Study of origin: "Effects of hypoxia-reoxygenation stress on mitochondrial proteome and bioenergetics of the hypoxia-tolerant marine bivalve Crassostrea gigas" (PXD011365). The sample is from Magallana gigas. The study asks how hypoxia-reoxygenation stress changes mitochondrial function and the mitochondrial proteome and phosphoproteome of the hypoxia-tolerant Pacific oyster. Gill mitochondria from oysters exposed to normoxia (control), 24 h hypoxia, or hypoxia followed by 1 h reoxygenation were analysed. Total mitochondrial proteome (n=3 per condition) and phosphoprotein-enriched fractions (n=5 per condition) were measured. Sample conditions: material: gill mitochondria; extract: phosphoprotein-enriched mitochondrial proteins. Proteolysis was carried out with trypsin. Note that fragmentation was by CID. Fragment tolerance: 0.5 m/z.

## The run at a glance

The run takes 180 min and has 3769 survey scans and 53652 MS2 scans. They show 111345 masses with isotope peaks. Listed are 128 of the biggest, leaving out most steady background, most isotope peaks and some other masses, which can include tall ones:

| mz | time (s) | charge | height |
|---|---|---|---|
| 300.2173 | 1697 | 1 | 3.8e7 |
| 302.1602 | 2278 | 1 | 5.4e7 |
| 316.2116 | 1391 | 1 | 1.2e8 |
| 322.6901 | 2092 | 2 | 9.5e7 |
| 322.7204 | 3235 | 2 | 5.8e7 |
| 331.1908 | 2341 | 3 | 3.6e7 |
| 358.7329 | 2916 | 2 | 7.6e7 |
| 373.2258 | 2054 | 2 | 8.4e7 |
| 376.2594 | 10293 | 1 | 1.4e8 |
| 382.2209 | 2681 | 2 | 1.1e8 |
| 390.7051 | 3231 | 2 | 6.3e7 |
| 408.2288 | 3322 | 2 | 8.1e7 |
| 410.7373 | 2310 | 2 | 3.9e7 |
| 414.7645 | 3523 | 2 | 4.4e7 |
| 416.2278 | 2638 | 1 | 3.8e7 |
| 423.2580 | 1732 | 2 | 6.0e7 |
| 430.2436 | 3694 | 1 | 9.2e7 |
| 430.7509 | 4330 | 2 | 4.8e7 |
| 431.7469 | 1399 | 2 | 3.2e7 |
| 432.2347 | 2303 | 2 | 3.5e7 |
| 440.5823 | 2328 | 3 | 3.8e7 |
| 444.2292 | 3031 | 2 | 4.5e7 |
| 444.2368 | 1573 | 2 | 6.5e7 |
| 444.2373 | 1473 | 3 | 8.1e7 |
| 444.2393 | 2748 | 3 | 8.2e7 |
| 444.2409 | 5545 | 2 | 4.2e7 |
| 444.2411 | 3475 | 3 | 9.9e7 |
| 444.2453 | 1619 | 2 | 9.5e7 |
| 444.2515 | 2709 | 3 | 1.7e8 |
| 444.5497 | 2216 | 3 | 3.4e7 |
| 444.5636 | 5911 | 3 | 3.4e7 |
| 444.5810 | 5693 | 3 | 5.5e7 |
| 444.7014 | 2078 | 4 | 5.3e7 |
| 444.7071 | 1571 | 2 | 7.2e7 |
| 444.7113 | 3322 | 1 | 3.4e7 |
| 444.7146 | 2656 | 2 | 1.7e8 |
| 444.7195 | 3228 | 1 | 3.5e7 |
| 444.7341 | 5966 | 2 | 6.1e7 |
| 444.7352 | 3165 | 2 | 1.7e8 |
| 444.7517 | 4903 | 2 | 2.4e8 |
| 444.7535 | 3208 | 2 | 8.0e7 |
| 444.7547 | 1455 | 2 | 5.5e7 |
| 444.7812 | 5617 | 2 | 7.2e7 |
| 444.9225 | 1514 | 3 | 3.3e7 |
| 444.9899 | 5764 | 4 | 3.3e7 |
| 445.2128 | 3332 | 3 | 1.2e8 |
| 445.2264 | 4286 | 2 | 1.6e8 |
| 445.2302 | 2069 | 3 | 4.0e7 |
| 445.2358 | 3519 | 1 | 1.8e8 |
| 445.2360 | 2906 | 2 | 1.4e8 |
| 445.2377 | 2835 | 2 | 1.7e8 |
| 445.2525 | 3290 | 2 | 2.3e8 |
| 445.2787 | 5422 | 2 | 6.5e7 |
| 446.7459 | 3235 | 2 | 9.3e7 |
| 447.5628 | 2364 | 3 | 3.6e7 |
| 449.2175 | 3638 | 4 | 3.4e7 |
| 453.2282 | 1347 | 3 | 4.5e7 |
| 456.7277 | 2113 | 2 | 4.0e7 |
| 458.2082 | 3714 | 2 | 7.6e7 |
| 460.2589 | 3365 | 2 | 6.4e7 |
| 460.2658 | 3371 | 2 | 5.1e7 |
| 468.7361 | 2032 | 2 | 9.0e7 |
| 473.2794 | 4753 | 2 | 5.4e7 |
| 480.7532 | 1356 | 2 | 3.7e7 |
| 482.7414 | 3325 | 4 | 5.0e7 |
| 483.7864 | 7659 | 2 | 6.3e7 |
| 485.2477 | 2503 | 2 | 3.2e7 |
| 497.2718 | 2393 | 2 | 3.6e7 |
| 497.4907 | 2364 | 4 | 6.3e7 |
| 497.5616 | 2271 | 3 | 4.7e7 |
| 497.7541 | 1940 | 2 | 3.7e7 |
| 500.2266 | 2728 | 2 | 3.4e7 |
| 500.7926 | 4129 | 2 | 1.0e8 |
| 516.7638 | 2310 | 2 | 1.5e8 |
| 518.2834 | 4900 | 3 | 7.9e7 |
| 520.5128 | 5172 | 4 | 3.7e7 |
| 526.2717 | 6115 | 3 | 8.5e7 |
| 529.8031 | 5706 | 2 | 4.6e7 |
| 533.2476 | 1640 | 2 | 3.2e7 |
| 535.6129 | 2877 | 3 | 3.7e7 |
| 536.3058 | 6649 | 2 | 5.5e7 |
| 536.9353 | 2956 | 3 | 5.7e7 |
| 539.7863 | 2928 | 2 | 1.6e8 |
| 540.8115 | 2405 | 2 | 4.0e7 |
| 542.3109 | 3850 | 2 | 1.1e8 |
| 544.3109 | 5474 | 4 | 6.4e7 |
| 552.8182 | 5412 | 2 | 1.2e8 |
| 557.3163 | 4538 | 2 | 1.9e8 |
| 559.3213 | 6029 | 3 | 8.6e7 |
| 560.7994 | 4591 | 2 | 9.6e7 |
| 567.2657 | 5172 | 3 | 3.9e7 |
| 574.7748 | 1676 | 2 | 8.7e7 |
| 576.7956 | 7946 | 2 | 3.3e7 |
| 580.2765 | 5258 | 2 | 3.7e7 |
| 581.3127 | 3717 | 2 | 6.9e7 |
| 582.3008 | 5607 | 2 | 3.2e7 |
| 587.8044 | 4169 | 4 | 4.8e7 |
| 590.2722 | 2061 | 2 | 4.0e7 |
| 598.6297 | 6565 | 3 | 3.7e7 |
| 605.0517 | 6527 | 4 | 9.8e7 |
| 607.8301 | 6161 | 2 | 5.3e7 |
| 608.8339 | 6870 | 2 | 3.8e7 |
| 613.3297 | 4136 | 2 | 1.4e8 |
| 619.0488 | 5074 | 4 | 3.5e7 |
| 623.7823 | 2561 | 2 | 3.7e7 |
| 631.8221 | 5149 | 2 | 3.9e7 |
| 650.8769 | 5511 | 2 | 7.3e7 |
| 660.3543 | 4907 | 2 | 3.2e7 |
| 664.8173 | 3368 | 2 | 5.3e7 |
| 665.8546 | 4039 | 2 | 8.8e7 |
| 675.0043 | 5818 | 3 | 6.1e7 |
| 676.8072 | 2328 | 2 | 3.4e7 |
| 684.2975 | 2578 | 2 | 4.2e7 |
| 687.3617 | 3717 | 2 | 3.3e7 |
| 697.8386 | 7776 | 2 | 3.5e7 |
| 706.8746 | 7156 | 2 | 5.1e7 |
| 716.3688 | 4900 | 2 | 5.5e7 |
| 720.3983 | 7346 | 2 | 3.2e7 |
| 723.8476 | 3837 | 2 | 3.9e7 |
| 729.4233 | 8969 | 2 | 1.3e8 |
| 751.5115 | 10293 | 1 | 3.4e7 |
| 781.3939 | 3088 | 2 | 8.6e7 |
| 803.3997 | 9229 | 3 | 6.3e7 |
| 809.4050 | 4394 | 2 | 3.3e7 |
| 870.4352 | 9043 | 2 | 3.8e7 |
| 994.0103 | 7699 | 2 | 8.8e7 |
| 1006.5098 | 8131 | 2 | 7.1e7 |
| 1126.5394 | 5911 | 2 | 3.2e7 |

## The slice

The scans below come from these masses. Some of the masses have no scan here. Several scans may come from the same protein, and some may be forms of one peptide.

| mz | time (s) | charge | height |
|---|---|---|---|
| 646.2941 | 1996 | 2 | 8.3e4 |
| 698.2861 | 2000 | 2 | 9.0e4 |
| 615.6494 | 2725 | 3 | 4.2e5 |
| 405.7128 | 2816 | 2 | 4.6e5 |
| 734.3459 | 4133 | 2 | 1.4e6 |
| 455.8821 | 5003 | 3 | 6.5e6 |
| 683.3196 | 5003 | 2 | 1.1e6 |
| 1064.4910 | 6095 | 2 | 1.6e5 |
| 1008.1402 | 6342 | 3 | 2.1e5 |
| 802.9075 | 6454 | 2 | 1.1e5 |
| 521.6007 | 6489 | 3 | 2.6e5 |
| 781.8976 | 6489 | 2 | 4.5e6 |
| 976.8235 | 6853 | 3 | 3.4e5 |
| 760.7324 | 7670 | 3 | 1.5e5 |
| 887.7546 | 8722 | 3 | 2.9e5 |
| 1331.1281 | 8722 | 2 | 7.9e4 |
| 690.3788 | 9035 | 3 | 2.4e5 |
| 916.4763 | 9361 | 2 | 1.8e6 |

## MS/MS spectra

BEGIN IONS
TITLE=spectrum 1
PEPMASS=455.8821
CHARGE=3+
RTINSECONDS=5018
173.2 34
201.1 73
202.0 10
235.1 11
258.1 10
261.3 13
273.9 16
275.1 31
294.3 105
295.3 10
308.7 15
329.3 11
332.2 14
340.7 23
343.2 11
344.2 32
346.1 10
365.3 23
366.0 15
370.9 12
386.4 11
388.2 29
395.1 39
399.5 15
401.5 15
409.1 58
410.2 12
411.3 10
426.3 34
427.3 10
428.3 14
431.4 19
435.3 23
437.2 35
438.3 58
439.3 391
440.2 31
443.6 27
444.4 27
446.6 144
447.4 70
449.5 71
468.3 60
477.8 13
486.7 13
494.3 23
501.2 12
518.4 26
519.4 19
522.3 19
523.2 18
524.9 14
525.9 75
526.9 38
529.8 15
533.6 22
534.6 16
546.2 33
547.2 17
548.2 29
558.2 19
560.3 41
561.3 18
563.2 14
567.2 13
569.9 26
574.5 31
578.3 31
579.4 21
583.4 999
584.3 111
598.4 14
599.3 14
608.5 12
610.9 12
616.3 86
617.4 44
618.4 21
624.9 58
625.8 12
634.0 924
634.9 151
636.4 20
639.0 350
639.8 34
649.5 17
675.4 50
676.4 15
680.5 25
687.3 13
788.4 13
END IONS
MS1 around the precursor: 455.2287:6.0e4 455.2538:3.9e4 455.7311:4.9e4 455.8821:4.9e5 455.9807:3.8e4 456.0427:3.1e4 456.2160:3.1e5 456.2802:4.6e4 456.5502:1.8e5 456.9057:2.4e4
First choice: VTDDFLEFHDK (0.99)
Interpreted peaks: a_2 at 173.2 | b_2 at 201.1 | y_7(2+) at 468.3 | y_8(2+) at 525.9 | y_4 at 546.2 | b_5 at 578.3 | y_9(2+) at 583.4 | y_10(2+) at 634.0 | y_5 at 675.4 | y_5 M+1 at 676.4

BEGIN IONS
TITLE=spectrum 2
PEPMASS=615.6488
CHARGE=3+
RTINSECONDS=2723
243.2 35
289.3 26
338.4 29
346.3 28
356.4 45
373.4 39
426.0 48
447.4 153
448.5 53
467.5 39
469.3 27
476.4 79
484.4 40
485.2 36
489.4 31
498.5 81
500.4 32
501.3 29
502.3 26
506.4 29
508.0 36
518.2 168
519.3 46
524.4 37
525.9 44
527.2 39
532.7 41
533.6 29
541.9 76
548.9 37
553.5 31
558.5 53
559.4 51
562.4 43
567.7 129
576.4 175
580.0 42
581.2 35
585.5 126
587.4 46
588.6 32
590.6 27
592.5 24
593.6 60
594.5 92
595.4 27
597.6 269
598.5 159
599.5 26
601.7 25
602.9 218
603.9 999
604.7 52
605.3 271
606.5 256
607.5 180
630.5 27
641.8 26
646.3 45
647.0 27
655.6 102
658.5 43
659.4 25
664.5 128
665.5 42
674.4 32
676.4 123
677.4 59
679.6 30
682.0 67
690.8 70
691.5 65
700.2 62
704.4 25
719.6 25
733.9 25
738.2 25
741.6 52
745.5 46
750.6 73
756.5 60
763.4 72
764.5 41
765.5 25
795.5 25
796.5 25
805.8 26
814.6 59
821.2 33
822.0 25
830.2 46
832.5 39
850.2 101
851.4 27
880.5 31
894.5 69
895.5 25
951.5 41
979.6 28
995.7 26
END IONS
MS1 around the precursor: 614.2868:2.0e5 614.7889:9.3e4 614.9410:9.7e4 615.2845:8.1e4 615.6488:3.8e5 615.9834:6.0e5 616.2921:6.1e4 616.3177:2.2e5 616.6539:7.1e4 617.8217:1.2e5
First choice: SVIGDHSVVTSSASATQAK (0.99)
Interpreted peaks: y_4 at 447.4 | y_4 M+1 at 448.5 | b_10(2+) at 498.5 | y_5 at 518.2 | y_5 M+1 at 519.3 | b_12-H2O(2+) at 576.4 | b_12(2+) at 585.5 | y_6 at 605.3 | b_14-H2O(2+) at 655.6 | b_14(2+) at 664.5 | y_7 at 676.4 | y_7 M+1 at 677.4 | y_8 at 763.4 | y_8 M+1 at 764.5 | b_8 at 795.5 | b_18(2+) at 850.2 | b_9 at 894.5 | b_9 M+1 at 895.5 | y_10 at 951.5

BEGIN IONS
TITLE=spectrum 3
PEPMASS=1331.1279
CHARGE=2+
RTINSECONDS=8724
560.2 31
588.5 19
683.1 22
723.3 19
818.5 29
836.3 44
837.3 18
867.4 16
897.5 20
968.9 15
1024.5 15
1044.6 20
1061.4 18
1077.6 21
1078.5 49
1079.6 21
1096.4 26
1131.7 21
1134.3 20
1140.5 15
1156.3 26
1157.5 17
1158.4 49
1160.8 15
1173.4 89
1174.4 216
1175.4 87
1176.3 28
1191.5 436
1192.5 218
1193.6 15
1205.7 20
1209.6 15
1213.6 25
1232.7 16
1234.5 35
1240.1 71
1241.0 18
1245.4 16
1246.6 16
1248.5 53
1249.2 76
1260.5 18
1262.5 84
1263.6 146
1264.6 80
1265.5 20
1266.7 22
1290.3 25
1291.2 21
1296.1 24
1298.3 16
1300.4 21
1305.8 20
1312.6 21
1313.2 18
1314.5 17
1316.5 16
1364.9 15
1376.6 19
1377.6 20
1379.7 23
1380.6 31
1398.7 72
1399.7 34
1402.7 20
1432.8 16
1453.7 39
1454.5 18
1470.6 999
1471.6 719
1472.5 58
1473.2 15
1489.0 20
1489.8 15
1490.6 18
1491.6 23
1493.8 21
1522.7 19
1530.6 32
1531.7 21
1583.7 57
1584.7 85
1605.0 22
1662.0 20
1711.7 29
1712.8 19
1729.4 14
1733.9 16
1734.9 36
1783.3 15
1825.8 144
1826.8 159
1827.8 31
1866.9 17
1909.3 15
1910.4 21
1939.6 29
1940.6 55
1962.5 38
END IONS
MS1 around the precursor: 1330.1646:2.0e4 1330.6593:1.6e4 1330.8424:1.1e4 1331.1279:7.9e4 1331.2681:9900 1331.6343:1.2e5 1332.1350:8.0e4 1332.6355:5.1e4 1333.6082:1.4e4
First choice: SGNSDVYINQIPGGQYTNLQFQAF (0.99)
Interpreted peaks: b_6 at 560.2 | b_8 at 836.3 | b_8 M+1 at 837.3 | y_7 at 867.4 | b_10 at 1078.5 | b_10 M+1 at 1079.6 | b_11-H2O at 1173.4 | b_11-NH3 at 1174.4 | b_11-NH3 M+1 at 1175.4 | b_11 at 1191.5 | b_11 M+1 at 1192.5 | b_14 at 1402.7 | y_13-NH3 at 1453.7 | y_13-NH3 M+1 at 1454.5 | y_13 at 1470.6 | y_13 M+1 at 1471.6 | b_15 at 1530.6 | b_15 M+1 at 1531.7 | y_14 at 1583.7 | y_15 at 1711.7 | y_15 M+1 at 1712.8 | y_16 at 1825.8 | y_16 M+1 at 1826.8

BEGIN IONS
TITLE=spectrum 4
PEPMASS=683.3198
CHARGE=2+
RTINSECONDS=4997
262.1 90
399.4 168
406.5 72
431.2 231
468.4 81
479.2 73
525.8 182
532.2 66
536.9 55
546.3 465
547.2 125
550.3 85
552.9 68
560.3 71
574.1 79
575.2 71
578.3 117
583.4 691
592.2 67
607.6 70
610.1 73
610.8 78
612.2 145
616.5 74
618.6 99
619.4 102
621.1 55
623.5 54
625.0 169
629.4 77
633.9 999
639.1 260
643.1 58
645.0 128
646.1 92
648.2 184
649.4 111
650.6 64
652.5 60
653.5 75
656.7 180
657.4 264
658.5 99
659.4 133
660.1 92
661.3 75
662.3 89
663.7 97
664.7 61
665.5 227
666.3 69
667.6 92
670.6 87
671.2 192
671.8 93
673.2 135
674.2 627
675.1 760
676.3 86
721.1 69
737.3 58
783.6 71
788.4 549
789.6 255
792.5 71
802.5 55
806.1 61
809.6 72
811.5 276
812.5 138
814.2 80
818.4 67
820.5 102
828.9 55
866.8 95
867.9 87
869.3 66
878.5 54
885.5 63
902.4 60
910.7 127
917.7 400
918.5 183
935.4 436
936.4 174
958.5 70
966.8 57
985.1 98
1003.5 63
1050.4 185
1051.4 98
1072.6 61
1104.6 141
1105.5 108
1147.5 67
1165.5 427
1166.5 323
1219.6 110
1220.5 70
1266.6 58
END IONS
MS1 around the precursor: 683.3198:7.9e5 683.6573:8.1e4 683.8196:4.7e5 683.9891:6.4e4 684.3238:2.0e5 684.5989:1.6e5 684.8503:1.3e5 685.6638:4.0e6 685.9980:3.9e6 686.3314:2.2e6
The same neutral mass as scan 1, at another charge and at about the same time. Shared peaks include that scan's b_5, y_4, y_5, y_7(2+), y_8(2+), y_9(2+) and y_10(2+).
First choice: VTDDFLEFHDK (0.99)
Interpreted peaks: y_2 at 262.1 | y_3 at 399.4 | b_4 at 431.2 | y_7(2+) at 468.4 | y_8(2+) at 525.8 | y_4 at 546.3 | y_4 M+1 at 547.2 | b_5-H2O at 560.3 | b_5 at 578.3 | y_9(2+) at 583.4 | y_10(2+) at 633.9 | y_5-H2O at 657.4 | y_5-H2O M+1 at 658.5 | b_6-H2O at 673.2 | parent-H2O(2+) at 674.2 | y_5 at 675.1 | y_5 M+1 at 676.3 | y_6 at 788.4 | y_6 M+1 at 789.6 | b_7 at 820.5 | y_7 at 935.4 | y_7 M+1 at 936.4 | y_8 at 1050.4 | y_8 M+1 at 1051.4 | b_9 at 1104.6 | b_9 M+1 at 1105.5 | y_9-H2O at 1147.5 | y_9 at 1165.5 | y_9 M+1 at 1166.5 | b_10 at 1219.6 | b_10 M+1 at 1220.5 | y_10 at 1266.6

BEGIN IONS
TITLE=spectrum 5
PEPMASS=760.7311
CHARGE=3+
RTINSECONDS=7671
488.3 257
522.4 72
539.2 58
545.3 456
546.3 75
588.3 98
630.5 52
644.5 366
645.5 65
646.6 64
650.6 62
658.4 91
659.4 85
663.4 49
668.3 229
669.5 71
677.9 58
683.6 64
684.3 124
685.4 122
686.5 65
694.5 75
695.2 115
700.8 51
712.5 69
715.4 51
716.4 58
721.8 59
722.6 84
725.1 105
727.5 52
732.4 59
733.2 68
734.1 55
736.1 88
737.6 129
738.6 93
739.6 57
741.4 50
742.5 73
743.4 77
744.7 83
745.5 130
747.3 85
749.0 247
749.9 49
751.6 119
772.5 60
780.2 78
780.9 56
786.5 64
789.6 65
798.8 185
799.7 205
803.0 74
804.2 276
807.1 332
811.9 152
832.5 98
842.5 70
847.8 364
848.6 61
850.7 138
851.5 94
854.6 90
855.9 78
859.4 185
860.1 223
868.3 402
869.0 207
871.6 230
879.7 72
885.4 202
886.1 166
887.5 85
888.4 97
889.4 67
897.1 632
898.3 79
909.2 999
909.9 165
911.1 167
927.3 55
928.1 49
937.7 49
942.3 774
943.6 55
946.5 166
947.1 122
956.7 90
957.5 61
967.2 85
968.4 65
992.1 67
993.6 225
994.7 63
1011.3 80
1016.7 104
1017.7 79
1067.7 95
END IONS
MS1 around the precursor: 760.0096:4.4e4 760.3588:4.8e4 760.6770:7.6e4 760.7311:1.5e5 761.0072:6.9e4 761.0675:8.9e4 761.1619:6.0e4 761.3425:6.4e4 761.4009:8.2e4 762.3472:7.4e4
First choice: AILAGIEPDIPEC[Carbamidomethyl]EAQIAELK (0.90)
Interpreted peaks: y_11(2+) at 644.5 | b_7 at 668.3 | b_7 M+1 at 669.5 | y_7 at 772.5 | y_14(2+) at 807.1 | b_16(2+) at 854.6 | y_15(2+) at 871.6 | b_17(2+) at 911.1 | b_18(2+) at 946.5 | y_17(2+) at 956.7 | b_10 at 993.6 | b_10 M+1 at 994.7 | b_19(2+) at 1011.3 | b_20(2+) at 1067.7

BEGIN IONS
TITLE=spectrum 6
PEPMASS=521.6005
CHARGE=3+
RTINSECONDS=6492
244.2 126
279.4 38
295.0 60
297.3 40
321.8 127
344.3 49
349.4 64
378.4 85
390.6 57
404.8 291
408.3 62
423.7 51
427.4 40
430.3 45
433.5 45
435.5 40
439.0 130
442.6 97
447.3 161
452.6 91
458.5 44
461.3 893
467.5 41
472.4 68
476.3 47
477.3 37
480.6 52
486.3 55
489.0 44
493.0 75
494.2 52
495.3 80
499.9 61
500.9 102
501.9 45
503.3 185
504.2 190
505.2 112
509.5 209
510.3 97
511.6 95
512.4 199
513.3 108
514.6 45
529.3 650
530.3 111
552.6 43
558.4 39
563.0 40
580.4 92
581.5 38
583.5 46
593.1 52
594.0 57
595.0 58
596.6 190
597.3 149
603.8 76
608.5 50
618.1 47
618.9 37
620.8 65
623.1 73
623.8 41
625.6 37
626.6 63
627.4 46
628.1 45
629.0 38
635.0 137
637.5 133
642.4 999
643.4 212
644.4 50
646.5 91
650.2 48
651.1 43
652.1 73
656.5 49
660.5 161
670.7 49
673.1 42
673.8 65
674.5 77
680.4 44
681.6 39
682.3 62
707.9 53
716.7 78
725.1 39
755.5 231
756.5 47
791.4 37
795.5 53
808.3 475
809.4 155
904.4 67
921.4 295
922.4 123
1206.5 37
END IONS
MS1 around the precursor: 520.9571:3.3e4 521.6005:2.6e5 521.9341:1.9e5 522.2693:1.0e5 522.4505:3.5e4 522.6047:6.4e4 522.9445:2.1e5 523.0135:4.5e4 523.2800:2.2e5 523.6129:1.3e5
First choice: MYAEANQLLGDIPK (0.99)
Interpreted peaks: y_2 at 244.2 | b_2 at 295.0 | y_6(2+) at 321.8 | y_7(2+) at 378.4 | b_7(2+) at 404.8 | y_8(2+) at 442.6 | b_8(2+) at 461.3 | b_4 at 495.3 | y_5 at 529.3 | y_5 M+1 at 530.3 | b_11(2+) at 603.8 | y_12(2+) at 635.0 | y_6 at 642.4 | y_6 M+1 at 643.4 | b_12(2+) at 660.5 | b_6 at 680.4 | y_7 at 755.5 | y_7 M+1 at 756.5 | b_7 at 808.3 | b_7 M+1 at 809.4 | b_8 at 921.4 | b_8 M+1 at 922.4 | b_11 at 1206.5

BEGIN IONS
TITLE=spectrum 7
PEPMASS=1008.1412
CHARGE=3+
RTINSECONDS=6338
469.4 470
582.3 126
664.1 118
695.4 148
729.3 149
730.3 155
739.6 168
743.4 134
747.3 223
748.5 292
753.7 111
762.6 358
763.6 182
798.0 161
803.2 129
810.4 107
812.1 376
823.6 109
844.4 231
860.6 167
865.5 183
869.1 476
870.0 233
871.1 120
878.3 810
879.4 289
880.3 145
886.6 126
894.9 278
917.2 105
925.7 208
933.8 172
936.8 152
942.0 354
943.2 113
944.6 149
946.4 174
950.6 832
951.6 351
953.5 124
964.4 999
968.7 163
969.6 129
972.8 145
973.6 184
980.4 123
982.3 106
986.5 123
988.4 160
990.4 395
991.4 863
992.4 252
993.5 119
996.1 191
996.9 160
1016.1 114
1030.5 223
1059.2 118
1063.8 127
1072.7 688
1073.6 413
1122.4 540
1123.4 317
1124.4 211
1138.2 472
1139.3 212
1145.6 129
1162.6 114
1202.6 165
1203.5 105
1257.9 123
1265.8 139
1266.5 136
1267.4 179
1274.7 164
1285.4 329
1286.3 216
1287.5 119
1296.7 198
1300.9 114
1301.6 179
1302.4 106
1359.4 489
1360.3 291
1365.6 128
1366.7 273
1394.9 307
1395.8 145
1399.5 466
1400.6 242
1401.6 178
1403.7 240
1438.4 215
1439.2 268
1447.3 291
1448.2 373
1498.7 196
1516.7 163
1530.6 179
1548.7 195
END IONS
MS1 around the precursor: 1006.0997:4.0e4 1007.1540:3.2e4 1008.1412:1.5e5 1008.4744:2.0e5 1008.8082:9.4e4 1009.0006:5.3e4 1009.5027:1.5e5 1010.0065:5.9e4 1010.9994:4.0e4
First choice: unknown

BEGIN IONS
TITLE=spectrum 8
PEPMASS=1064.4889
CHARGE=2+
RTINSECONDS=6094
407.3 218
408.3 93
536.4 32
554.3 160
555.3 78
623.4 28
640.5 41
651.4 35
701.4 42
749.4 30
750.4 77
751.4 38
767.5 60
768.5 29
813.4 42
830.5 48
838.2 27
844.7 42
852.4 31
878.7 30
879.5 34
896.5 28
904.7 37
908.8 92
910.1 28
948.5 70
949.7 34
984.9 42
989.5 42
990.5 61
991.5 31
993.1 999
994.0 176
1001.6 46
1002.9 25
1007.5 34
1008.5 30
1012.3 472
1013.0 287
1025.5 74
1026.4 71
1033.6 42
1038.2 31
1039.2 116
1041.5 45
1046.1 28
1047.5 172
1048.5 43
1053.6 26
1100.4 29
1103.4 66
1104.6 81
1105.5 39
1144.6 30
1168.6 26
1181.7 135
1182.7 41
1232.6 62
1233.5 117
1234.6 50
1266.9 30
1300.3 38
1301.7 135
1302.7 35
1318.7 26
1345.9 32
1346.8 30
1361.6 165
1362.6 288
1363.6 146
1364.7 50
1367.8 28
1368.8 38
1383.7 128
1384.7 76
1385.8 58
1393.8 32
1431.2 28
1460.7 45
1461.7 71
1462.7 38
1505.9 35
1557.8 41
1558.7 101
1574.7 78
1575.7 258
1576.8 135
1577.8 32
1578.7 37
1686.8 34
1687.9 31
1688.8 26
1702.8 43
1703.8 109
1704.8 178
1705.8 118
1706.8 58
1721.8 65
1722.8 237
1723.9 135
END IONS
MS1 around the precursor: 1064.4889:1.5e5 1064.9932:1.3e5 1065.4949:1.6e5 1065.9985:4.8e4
First choice: GSPALQNVEENC[Carbamidomethyl]QFFPYK (0.99)
Interpreted peaks: y_3 at 407.3 | y_4 or b_6 at 554.3 | a_7 at 640.5 | b_7-NH3 at 651.4 | y_5 at 701.4 | b_8-H2O at 749.4 | b_8-NH3 at 750.4 | b_8-NH3 M+1 at 751.4 | b_8 at 767.5 | b_8 M+1 at 768.5 | b_9-NH3 at 879.5 | b_9 at 896.5 | y_14(2+) at 908.8 | y_7 at 989.5 | b_10-H2O at 1007.5 | b_10 at 1025.5 | y_8 at 1103.4 | y_9 at 1232.6 | y_10 at 1361.6 | y_11 at 1460.7 | y_13 at 1702.8 | b_15-H2O at 1703.8 | b_15-NH3 at 1704.8 | b_15-NH3 M+1 at 1705.8 | b_15 at 1721.8

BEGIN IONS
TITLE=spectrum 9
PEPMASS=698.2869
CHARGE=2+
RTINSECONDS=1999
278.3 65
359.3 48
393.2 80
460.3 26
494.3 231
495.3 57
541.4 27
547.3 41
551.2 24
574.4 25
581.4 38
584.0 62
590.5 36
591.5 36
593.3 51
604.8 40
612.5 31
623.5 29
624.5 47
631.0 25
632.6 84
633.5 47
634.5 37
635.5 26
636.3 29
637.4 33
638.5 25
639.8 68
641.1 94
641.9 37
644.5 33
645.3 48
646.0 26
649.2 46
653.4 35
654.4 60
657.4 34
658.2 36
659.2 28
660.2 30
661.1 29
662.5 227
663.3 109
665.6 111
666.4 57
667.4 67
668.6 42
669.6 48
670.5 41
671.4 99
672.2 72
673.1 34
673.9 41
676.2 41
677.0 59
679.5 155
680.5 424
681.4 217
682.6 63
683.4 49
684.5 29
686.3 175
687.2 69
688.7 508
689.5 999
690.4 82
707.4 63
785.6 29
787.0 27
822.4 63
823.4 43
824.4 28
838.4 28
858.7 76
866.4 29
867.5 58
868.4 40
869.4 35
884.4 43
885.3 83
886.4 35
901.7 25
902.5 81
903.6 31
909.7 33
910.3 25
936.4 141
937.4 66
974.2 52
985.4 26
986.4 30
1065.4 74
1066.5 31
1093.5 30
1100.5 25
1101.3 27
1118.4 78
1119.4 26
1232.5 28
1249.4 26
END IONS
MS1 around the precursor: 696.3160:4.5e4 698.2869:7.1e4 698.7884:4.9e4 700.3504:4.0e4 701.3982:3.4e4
First choice: ESNEDNGMSGDLK (0.30)
Interpreted peaks: b_6-H2O at 671.4 | parent-H2O(2+) at 689.5 | y_7 at 707.4 | y_9 at 936.4 | y_9 M+1 at 937.4 | y_10 at 1065.4 | y_10 M+1 at 1066.5 | b_11-H2O at 1118.4 | b_12-NH3 at 1232.5

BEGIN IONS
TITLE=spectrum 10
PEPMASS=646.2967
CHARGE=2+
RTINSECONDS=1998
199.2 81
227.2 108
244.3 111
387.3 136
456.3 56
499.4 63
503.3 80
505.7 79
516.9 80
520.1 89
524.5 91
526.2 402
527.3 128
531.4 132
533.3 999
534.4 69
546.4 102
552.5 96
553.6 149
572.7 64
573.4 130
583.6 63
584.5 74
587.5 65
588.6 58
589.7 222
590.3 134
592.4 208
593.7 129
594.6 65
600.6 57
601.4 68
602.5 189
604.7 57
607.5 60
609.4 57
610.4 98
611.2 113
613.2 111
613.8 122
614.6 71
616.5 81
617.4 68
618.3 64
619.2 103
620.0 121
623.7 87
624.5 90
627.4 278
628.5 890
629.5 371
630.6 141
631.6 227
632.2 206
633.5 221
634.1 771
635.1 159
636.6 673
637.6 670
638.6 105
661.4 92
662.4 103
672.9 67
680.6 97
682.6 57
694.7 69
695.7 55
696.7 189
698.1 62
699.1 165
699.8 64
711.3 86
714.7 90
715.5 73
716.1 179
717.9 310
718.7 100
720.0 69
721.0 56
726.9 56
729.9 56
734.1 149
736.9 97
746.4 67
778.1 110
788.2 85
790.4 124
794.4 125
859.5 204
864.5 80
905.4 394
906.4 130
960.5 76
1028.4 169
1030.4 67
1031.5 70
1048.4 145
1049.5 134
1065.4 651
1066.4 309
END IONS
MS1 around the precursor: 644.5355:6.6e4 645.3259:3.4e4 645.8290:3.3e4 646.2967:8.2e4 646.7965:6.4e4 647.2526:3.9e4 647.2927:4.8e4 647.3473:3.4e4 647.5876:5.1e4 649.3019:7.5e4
First choice: ILC[Carbamidomethyl]DEDNSTPK (0.99)
Interpreted peaks: a_2 at 199.2 | b_2 at 227.2 | y_2 at 244.3 | b_3 at 387.3 | y_9(2+) at 533.3 | y_5 at 546.4 | y_6 at 661.4 | b_6 at 746.4 | y_7 at 790.4 | y_8 at 905.4 | y_8 M+1 at 906.4 | b_9-H2O at 1030.4 | b_9-NH3 at 1031.5 | b_9 at 1048.4 | y_9 at 1065.4 | y_9 M+1 at 1066.4

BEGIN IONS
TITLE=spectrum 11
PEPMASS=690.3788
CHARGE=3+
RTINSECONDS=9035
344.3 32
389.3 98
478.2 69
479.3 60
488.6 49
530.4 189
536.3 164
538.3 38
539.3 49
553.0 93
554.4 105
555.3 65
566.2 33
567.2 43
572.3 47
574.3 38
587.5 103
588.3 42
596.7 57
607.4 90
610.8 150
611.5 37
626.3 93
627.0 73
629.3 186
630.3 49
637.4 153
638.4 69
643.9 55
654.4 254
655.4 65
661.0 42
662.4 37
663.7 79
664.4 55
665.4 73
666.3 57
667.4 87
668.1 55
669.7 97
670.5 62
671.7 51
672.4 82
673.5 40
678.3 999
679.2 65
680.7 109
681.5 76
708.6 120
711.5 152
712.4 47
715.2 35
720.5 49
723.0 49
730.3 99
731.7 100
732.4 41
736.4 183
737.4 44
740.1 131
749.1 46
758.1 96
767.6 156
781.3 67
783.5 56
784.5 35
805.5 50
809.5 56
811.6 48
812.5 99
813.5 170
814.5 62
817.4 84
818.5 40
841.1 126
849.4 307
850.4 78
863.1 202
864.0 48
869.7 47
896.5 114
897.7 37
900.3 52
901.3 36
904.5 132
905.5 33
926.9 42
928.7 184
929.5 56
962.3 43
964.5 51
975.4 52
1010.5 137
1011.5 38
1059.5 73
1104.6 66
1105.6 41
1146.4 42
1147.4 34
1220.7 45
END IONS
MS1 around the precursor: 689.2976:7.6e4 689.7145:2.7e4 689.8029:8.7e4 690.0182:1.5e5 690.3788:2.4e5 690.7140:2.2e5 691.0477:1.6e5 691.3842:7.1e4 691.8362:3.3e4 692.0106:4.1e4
First choice: LAEQIVEINPILEAFGNAK (0.99)
Interpreted peaks: y_4 at 389.3 | y_10(2+) at 530.4 | y_5 at 536.3 | b_5-NH3 at 538.3 | b_10(2+) at 554.4 | y_11(2+) at 587.5 | y_6 at 607.4 | b_11(2+) at 610.8 | a_6 at 626.3 | b_6-NH3 at 637.4 | b_6-NH3 M+1 at 638.4 | y_12(2+) at 643.9 | b_6 at 654.4 | b_6 M+1 at 655.4 | b_12(2+) at 667.4 | y_13(2+) at 708.6 | y_7 at 736.4 | y_7 M+1 at 737.4 | y_14(2+) at 758.1 | b_14(2+) at 767.6 | b_7 at 783.5 | b_7 M+1 at 784.5 | b_15(2+) at 841.1 | y_8 at 849.4 | y_8 M+1 at 850.4 | b_8 at 896.5 | b_8 M+1 at 897.7 | b_9 at 1010.5 | b_9 M+1 at 1011.5 | y_10 at 1059.5 | b_11 at 1220.7

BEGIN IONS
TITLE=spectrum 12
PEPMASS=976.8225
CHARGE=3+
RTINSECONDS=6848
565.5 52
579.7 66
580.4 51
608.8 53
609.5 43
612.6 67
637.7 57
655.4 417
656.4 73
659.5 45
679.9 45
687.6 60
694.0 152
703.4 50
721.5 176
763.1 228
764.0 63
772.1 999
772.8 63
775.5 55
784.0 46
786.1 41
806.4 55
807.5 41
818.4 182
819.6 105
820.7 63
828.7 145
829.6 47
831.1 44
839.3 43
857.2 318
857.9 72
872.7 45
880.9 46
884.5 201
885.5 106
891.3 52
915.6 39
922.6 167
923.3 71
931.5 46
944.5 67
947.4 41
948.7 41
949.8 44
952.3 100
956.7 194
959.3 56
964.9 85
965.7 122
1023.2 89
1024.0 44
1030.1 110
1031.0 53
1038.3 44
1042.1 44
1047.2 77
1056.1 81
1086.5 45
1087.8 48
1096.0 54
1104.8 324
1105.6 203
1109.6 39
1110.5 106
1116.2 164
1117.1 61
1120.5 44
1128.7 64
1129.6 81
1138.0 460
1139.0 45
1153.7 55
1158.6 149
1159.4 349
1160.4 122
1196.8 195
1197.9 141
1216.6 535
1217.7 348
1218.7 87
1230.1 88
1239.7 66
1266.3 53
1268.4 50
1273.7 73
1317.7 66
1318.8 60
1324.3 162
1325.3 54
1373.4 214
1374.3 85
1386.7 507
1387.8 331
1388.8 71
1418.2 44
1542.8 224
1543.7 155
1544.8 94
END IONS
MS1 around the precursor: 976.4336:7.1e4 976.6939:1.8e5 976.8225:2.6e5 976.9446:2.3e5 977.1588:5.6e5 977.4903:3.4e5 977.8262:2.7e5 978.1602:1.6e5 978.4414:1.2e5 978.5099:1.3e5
First choice: no reliable match

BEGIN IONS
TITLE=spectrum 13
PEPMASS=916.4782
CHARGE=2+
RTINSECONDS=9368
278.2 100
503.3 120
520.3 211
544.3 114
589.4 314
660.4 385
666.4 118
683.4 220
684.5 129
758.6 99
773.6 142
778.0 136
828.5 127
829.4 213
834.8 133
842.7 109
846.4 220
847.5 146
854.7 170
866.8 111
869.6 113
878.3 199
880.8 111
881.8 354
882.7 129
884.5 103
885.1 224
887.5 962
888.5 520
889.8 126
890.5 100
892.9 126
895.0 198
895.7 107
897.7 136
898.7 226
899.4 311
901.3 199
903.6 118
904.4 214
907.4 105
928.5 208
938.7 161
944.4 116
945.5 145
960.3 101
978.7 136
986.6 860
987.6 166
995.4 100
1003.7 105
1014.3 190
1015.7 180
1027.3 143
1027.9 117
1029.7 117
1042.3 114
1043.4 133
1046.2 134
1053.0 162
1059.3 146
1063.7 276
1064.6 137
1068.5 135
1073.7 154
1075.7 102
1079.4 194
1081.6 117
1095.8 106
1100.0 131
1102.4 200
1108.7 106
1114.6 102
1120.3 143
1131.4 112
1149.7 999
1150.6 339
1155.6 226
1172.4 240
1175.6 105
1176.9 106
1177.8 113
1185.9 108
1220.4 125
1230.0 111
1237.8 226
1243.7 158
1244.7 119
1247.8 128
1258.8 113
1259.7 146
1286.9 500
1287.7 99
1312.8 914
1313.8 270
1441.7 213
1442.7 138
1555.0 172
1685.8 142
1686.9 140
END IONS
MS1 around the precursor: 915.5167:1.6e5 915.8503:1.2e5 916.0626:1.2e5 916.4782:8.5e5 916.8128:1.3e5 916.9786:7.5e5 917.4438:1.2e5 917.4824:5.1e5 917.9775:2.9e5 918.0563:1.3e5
First choice: YNLEYYVNLATELVK (0.99)
Interpreted peaks: b_2 at 278.2 | b_4-NH3 at 503.3 | b_4 at 520.3 | y_5 at 589.4 | y_6 at 660.4 | b_5-NH3 at 666.4 | b_5 at 683.4 | b_5 M+1 at 684.5 | y_7 at 773.6 | y_13(2+) at 778.0 | b_6-H2O at 828.5 | b_6-NH3 at 829.4 | b_6 at 846.4 | b_6 M+1 at 847.5 | y_8 at 887.5 | y_8 M+1 at 888.5 | parent-H2O(2+) at 907.4 | b_7 at 945.5 | y_9 at 986.6 | y_9 M+1 at 987.6 | y_10 at 1149.7 | y_10 M+1 at 1150.6 | b_10 at 1243.7 | b_10 M+1 at 1244.7 | y_11 at 1312.8 | y_11 M+1 at 1313.8 | y_12 at 1441.7 | y_12 M+1 at 1442.7 | y_13 at 1555.0 | b_14 at 1685.8 | b_14 M+1 at 1686.9

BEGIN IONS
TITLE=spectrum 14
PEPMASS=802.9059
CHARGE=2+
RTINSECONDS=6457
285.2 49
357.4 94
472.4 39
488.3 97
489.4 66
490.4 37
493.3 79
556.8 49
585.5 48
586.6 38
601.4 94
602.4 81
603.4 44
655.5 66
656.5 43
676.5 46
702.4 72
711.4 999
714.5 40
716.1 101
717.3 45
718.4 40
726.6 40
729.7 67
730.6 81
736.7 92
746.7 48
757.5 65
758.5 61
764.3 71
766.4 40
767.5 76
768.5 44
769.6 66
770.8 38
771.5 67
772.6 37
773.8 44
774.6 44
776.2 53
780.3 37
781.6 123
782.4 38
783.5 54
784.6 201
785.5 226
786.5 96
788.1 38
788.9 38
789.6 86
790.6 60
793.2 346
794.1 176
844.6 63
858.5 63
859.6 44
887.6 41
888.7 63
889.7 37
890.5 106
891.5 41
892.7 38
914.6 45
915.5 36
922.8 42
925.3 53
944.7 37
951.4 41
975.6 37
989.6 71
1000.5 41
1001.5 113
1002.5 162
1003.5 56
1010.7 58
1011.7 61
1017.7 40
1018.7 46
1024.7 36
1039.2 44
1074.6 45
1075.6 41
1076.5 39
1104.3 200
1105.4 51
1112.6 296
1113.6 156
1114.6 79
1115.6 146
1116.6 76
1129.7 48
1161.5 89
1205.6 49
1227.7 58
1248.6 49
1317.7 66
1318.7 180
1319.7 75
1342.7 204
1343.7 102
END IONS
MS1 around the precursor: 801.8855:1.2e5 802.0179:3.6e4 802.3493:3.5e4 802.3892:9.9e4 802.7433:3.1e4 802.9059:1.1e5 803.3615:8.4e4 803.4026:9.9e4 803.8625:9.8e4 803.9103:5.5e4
First choice: YVDDPTISEIDPLK (0.99)
Interpreted peaks: y_3 at 357.4 | y_4 at 472.4 | b_4 at 493.3 | y_5 at 585.5 | y_6 at 714.5 | y_7-H2O at 783.5 | y_8 at 914.6 | b_9-H2O at 1002.5 | b_9-H2O M+1 at 1003.5 | y_10 at 1112.6 | y_10 M+1 at 1113.6 | b_10-H2O at 1115.6 | b_10-H2O M+1 at 1116.6 | y_11 at 1227.7 | b_11 at 1248.6 | y_12 at 1342.7 | y_12 M+1 at 1343.7

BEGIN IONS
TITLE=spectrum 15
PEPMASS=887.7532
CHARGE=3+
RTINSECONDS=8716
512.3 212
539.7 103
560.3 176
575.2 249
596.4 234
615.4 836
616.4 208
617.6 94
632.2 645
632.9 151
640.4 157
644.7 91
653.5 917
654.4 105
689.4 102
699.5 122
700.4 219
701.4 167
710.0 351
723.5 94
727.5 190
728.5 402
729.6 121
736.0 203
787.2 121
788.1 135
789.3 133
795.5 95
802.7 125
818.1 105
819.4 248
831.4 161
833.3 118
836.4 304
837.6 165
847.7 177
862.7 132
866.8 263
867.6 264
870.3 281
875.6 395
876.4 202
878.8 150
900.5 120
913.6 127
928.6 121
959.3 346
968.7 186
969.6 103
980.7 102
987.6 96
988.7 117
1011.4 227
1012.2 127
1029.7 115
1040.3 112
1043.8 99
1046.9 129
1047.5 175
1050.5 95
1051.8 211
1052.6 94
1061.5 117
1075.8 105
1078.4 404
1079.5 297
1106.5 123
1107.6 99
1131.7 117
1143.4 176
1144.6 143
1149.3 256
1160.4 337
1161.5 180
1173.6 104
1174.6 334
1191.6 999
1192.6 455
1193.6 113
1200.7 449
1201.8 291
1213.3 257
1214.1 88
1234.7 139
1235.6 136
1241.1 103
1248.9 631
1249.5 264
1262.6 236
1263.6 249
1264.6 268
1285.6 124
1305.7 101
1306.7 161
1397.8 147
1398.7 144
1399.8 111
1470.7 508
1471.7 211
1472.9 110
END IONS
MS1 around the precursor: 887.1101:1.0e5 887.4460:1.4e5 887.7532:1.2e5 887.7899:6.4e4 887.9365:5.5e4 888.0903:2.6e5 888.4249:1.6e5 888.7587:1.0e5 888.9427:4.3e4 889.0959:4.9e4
The same neutral mass as scan 3, at another charge and at about the same time. Shared peaks include that scan's b_6, b_8, b_10, b_11, y_7 and y_13.
First choice: SGNSDVYINQIPGGQYTNLQFQAF (0.90)
Interpreted peaks: y_4 at 512.3 | b_6 at 560.3 | y_5 at 640.4 | b_8-NH3 at 819.4 | b_8 at 836.4 | b_8 M+1 at 837.6 | y_7 at 867.6 | b_19(2+) at 1011.4 | b_10-NH3 at 1061.5 | b_20(2+) at 1075.8 | b_10 at 1078.4 | b_10 M+1 at 1079.5 | b_21(2+) at 1149.3 | b_11-H2O at 1173.6 | b_11 at 1191.6 | b_11 M+1 at 1192.6 | b_22(2+) at 1213.3 | b_23(2+) at 1248.9 | y_13 at 1470.7 | y_13 M+1 at 1471.7

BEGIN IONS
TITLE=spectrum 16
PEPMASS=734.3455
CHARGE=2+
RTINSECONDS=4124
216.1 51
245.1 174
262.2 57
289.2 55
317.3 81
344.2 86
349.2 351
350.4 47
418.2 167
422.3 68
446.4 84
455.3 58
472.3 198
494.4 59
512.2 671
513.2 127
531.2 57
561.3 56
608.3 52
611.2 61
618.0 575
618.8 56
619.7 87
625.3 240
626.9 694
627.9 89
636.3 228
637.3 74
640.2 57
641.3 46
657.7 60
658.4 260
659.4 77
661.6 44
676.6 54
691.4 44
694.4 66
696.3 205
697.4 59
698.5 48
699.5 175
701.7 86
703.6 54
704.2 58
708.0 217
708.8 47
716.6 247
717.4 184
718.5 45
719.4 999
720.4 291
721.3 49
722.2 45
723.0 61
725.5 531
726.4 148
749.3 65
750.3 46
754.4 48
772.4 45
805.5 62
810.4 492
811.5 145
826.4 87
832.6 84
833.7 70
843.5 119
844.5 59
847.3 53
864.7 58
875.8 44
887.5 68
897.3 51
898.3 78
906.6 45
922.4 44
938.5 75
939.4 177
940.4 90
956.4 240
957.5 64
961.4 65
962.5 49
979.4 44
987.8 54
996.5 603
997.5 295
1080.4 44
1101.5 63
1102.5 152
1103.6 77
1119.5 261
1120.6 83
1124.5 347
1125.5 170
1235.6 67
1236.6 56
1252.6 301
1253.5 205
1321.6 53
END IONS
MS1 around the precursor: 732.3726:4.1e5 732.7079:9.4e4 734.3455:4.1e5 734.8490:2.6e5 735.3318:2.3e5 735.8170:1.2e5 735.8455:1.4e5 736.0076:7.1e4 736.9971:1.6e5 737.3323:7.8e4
First choice: SQQQWNALYSDK (0.99)
Interpreted peaks: b_2 at 216.1 | y_2-NH3 at 245.1 | y_2 at 262.2 | b_3 at 344.2 | y_3 at 349.2 | y_3 M+1 at 350.4 | b_4-NH3 at 455.3 | b_4 at 472.3 | y_4 at 512.2 | y_4 M+1 at 513.2 | y_5-NH3 at 608.3 | y_10-H2O(2+) at 618.0 | y_5 at 625.3 | y_10(2+) at 626.9 | b_5 at 658.4 | b_5 M+1 at 659.4 | y_6 at 696.3 | y_6 M+1 at 697.4 | parent-H2O(2+) at 725.5 | b_6-H2O at 754.4 | b_6 at 772.4 | y_7 at 810.4 | y_7 M+1 at 811.5 | b_7-NH3 at 826.4 | b_7 at 843.5 | b_7 M+1 at 844.5 | b_8-NH3 at 939.4 | b_8-NH3 M+1 at 940.4 | b_8 at 956.4 | b_8 M+1 at 957.5 | y_8-NH3 at 979.4 | y_8 at 996.5 | y_8 M+1 at 997.5 | b_9-H2O at 1101.5 | b_9-NH3 at 1102.5 | b_9-NH3 M+1 at 1103.6 | b_9 at 1119.5 | b_9 M+1 at 1120.6 | y_9 at 1124.5 | y_9 M+1 at 1125.5 | y_10-NH3 at 1235.6 | y_10-NH3 M+1 at 1236.6 | y_10 at 1252.6 | y_10 M+1 at 1253.5 | b_11 at 1321.6

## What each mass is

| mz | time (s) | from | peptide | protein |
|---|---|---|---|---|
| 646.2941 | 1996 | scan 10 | ILC[Carbamidomethyl]DEDNSTPK | IPT/TIG domain-containing protein (A0A8W8LRI4) |
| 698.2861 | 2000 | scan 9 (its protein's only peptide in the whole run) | ESNEDNGMSGDLK (only a guess) | C-mannosyltransferase DPY19L1 (A0A8W8MDP7), if the peptide is right (rests on one peptide) |
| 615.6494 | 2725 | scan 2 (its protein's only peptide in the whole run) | SVIGDHSVVTSSASATQAK | Fibrillin-1 (A0A8W8NDF3) (rests on one peptide) |
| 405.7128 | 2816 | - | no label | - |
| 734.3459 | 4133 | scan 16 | SQQQWNALYSDK | MAM and LDL-receptor class A domain-containing protein 1 (A0A8W8NNU4) |
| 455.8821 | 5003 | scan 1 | VTDDFLEFHDK | pyruvate carboxylase (K1QHI5) |
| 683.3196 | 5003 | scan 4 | VTDDFLEFHDK | pyruvate carboxylase (K1QHI5) |
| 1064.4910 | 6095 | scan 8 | GSPALQNVEENC[Carbamidomethyl]QFFPYK | Cupin-like domain-containing protein (K1PAU1) |
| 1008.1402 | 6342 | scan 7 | no label | - |
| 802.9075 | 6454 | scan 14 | YVDDPTISEIDPLK | IPT/TIG domain-containing protein (A0A8W8LRI4) |
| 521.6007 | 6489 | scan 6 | MYAEANQLLGDIPK | pyruvate carboxylase (K1QHI5) |
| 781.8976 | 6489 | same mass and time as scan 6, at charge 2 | MYAEANQLLGDIPK | pyruvate carboxylase (K1QHI5) |
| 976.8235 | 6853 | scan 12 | no label | - |
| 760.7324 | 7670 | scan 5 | AILAGIEPDIPEC[Carbamidomethyl]EAQIAELK | B box-type domain-containing protein (A0A8W8MF18) |
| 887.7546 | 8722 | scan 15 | SGNSDVYINQIPGGQYTNLQFQAF | pyruvate carboxylase (K1QHI5) |
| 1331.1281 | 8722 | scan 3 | SGNSDVYINQIPGGQYTNLQFQAF | pyruvate carboxylase (K1QHI5) |
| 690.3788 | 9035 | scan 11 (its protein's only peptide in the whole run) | LAEQIVEINPILEAFGNAK | Myosin-I heavy chain (A0A8W8N7M1) (rests on one peptide) |
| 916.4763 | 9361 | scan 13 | YNLEYYVNLATELVK | pyruvate carboxylase (K1QHI5) |

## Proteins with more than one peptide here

- Scans 1, 3, 4, 6, 13 and 15: 4 peptides of pyruvate carboxylase (CGI_10017251, K1QHI5, Magallana gigas). These scans cover residues 904-918, 1050-1073, 1087-1100 and 1210-1220 of its 1374 residues.
- Scans 10 and 14: 2 peptides of IPT/TIG domain-containing protein (A0A8W8LRI4, Magallana gigas). These scans cover residues 136-149 and 630-640 of its 820 residues.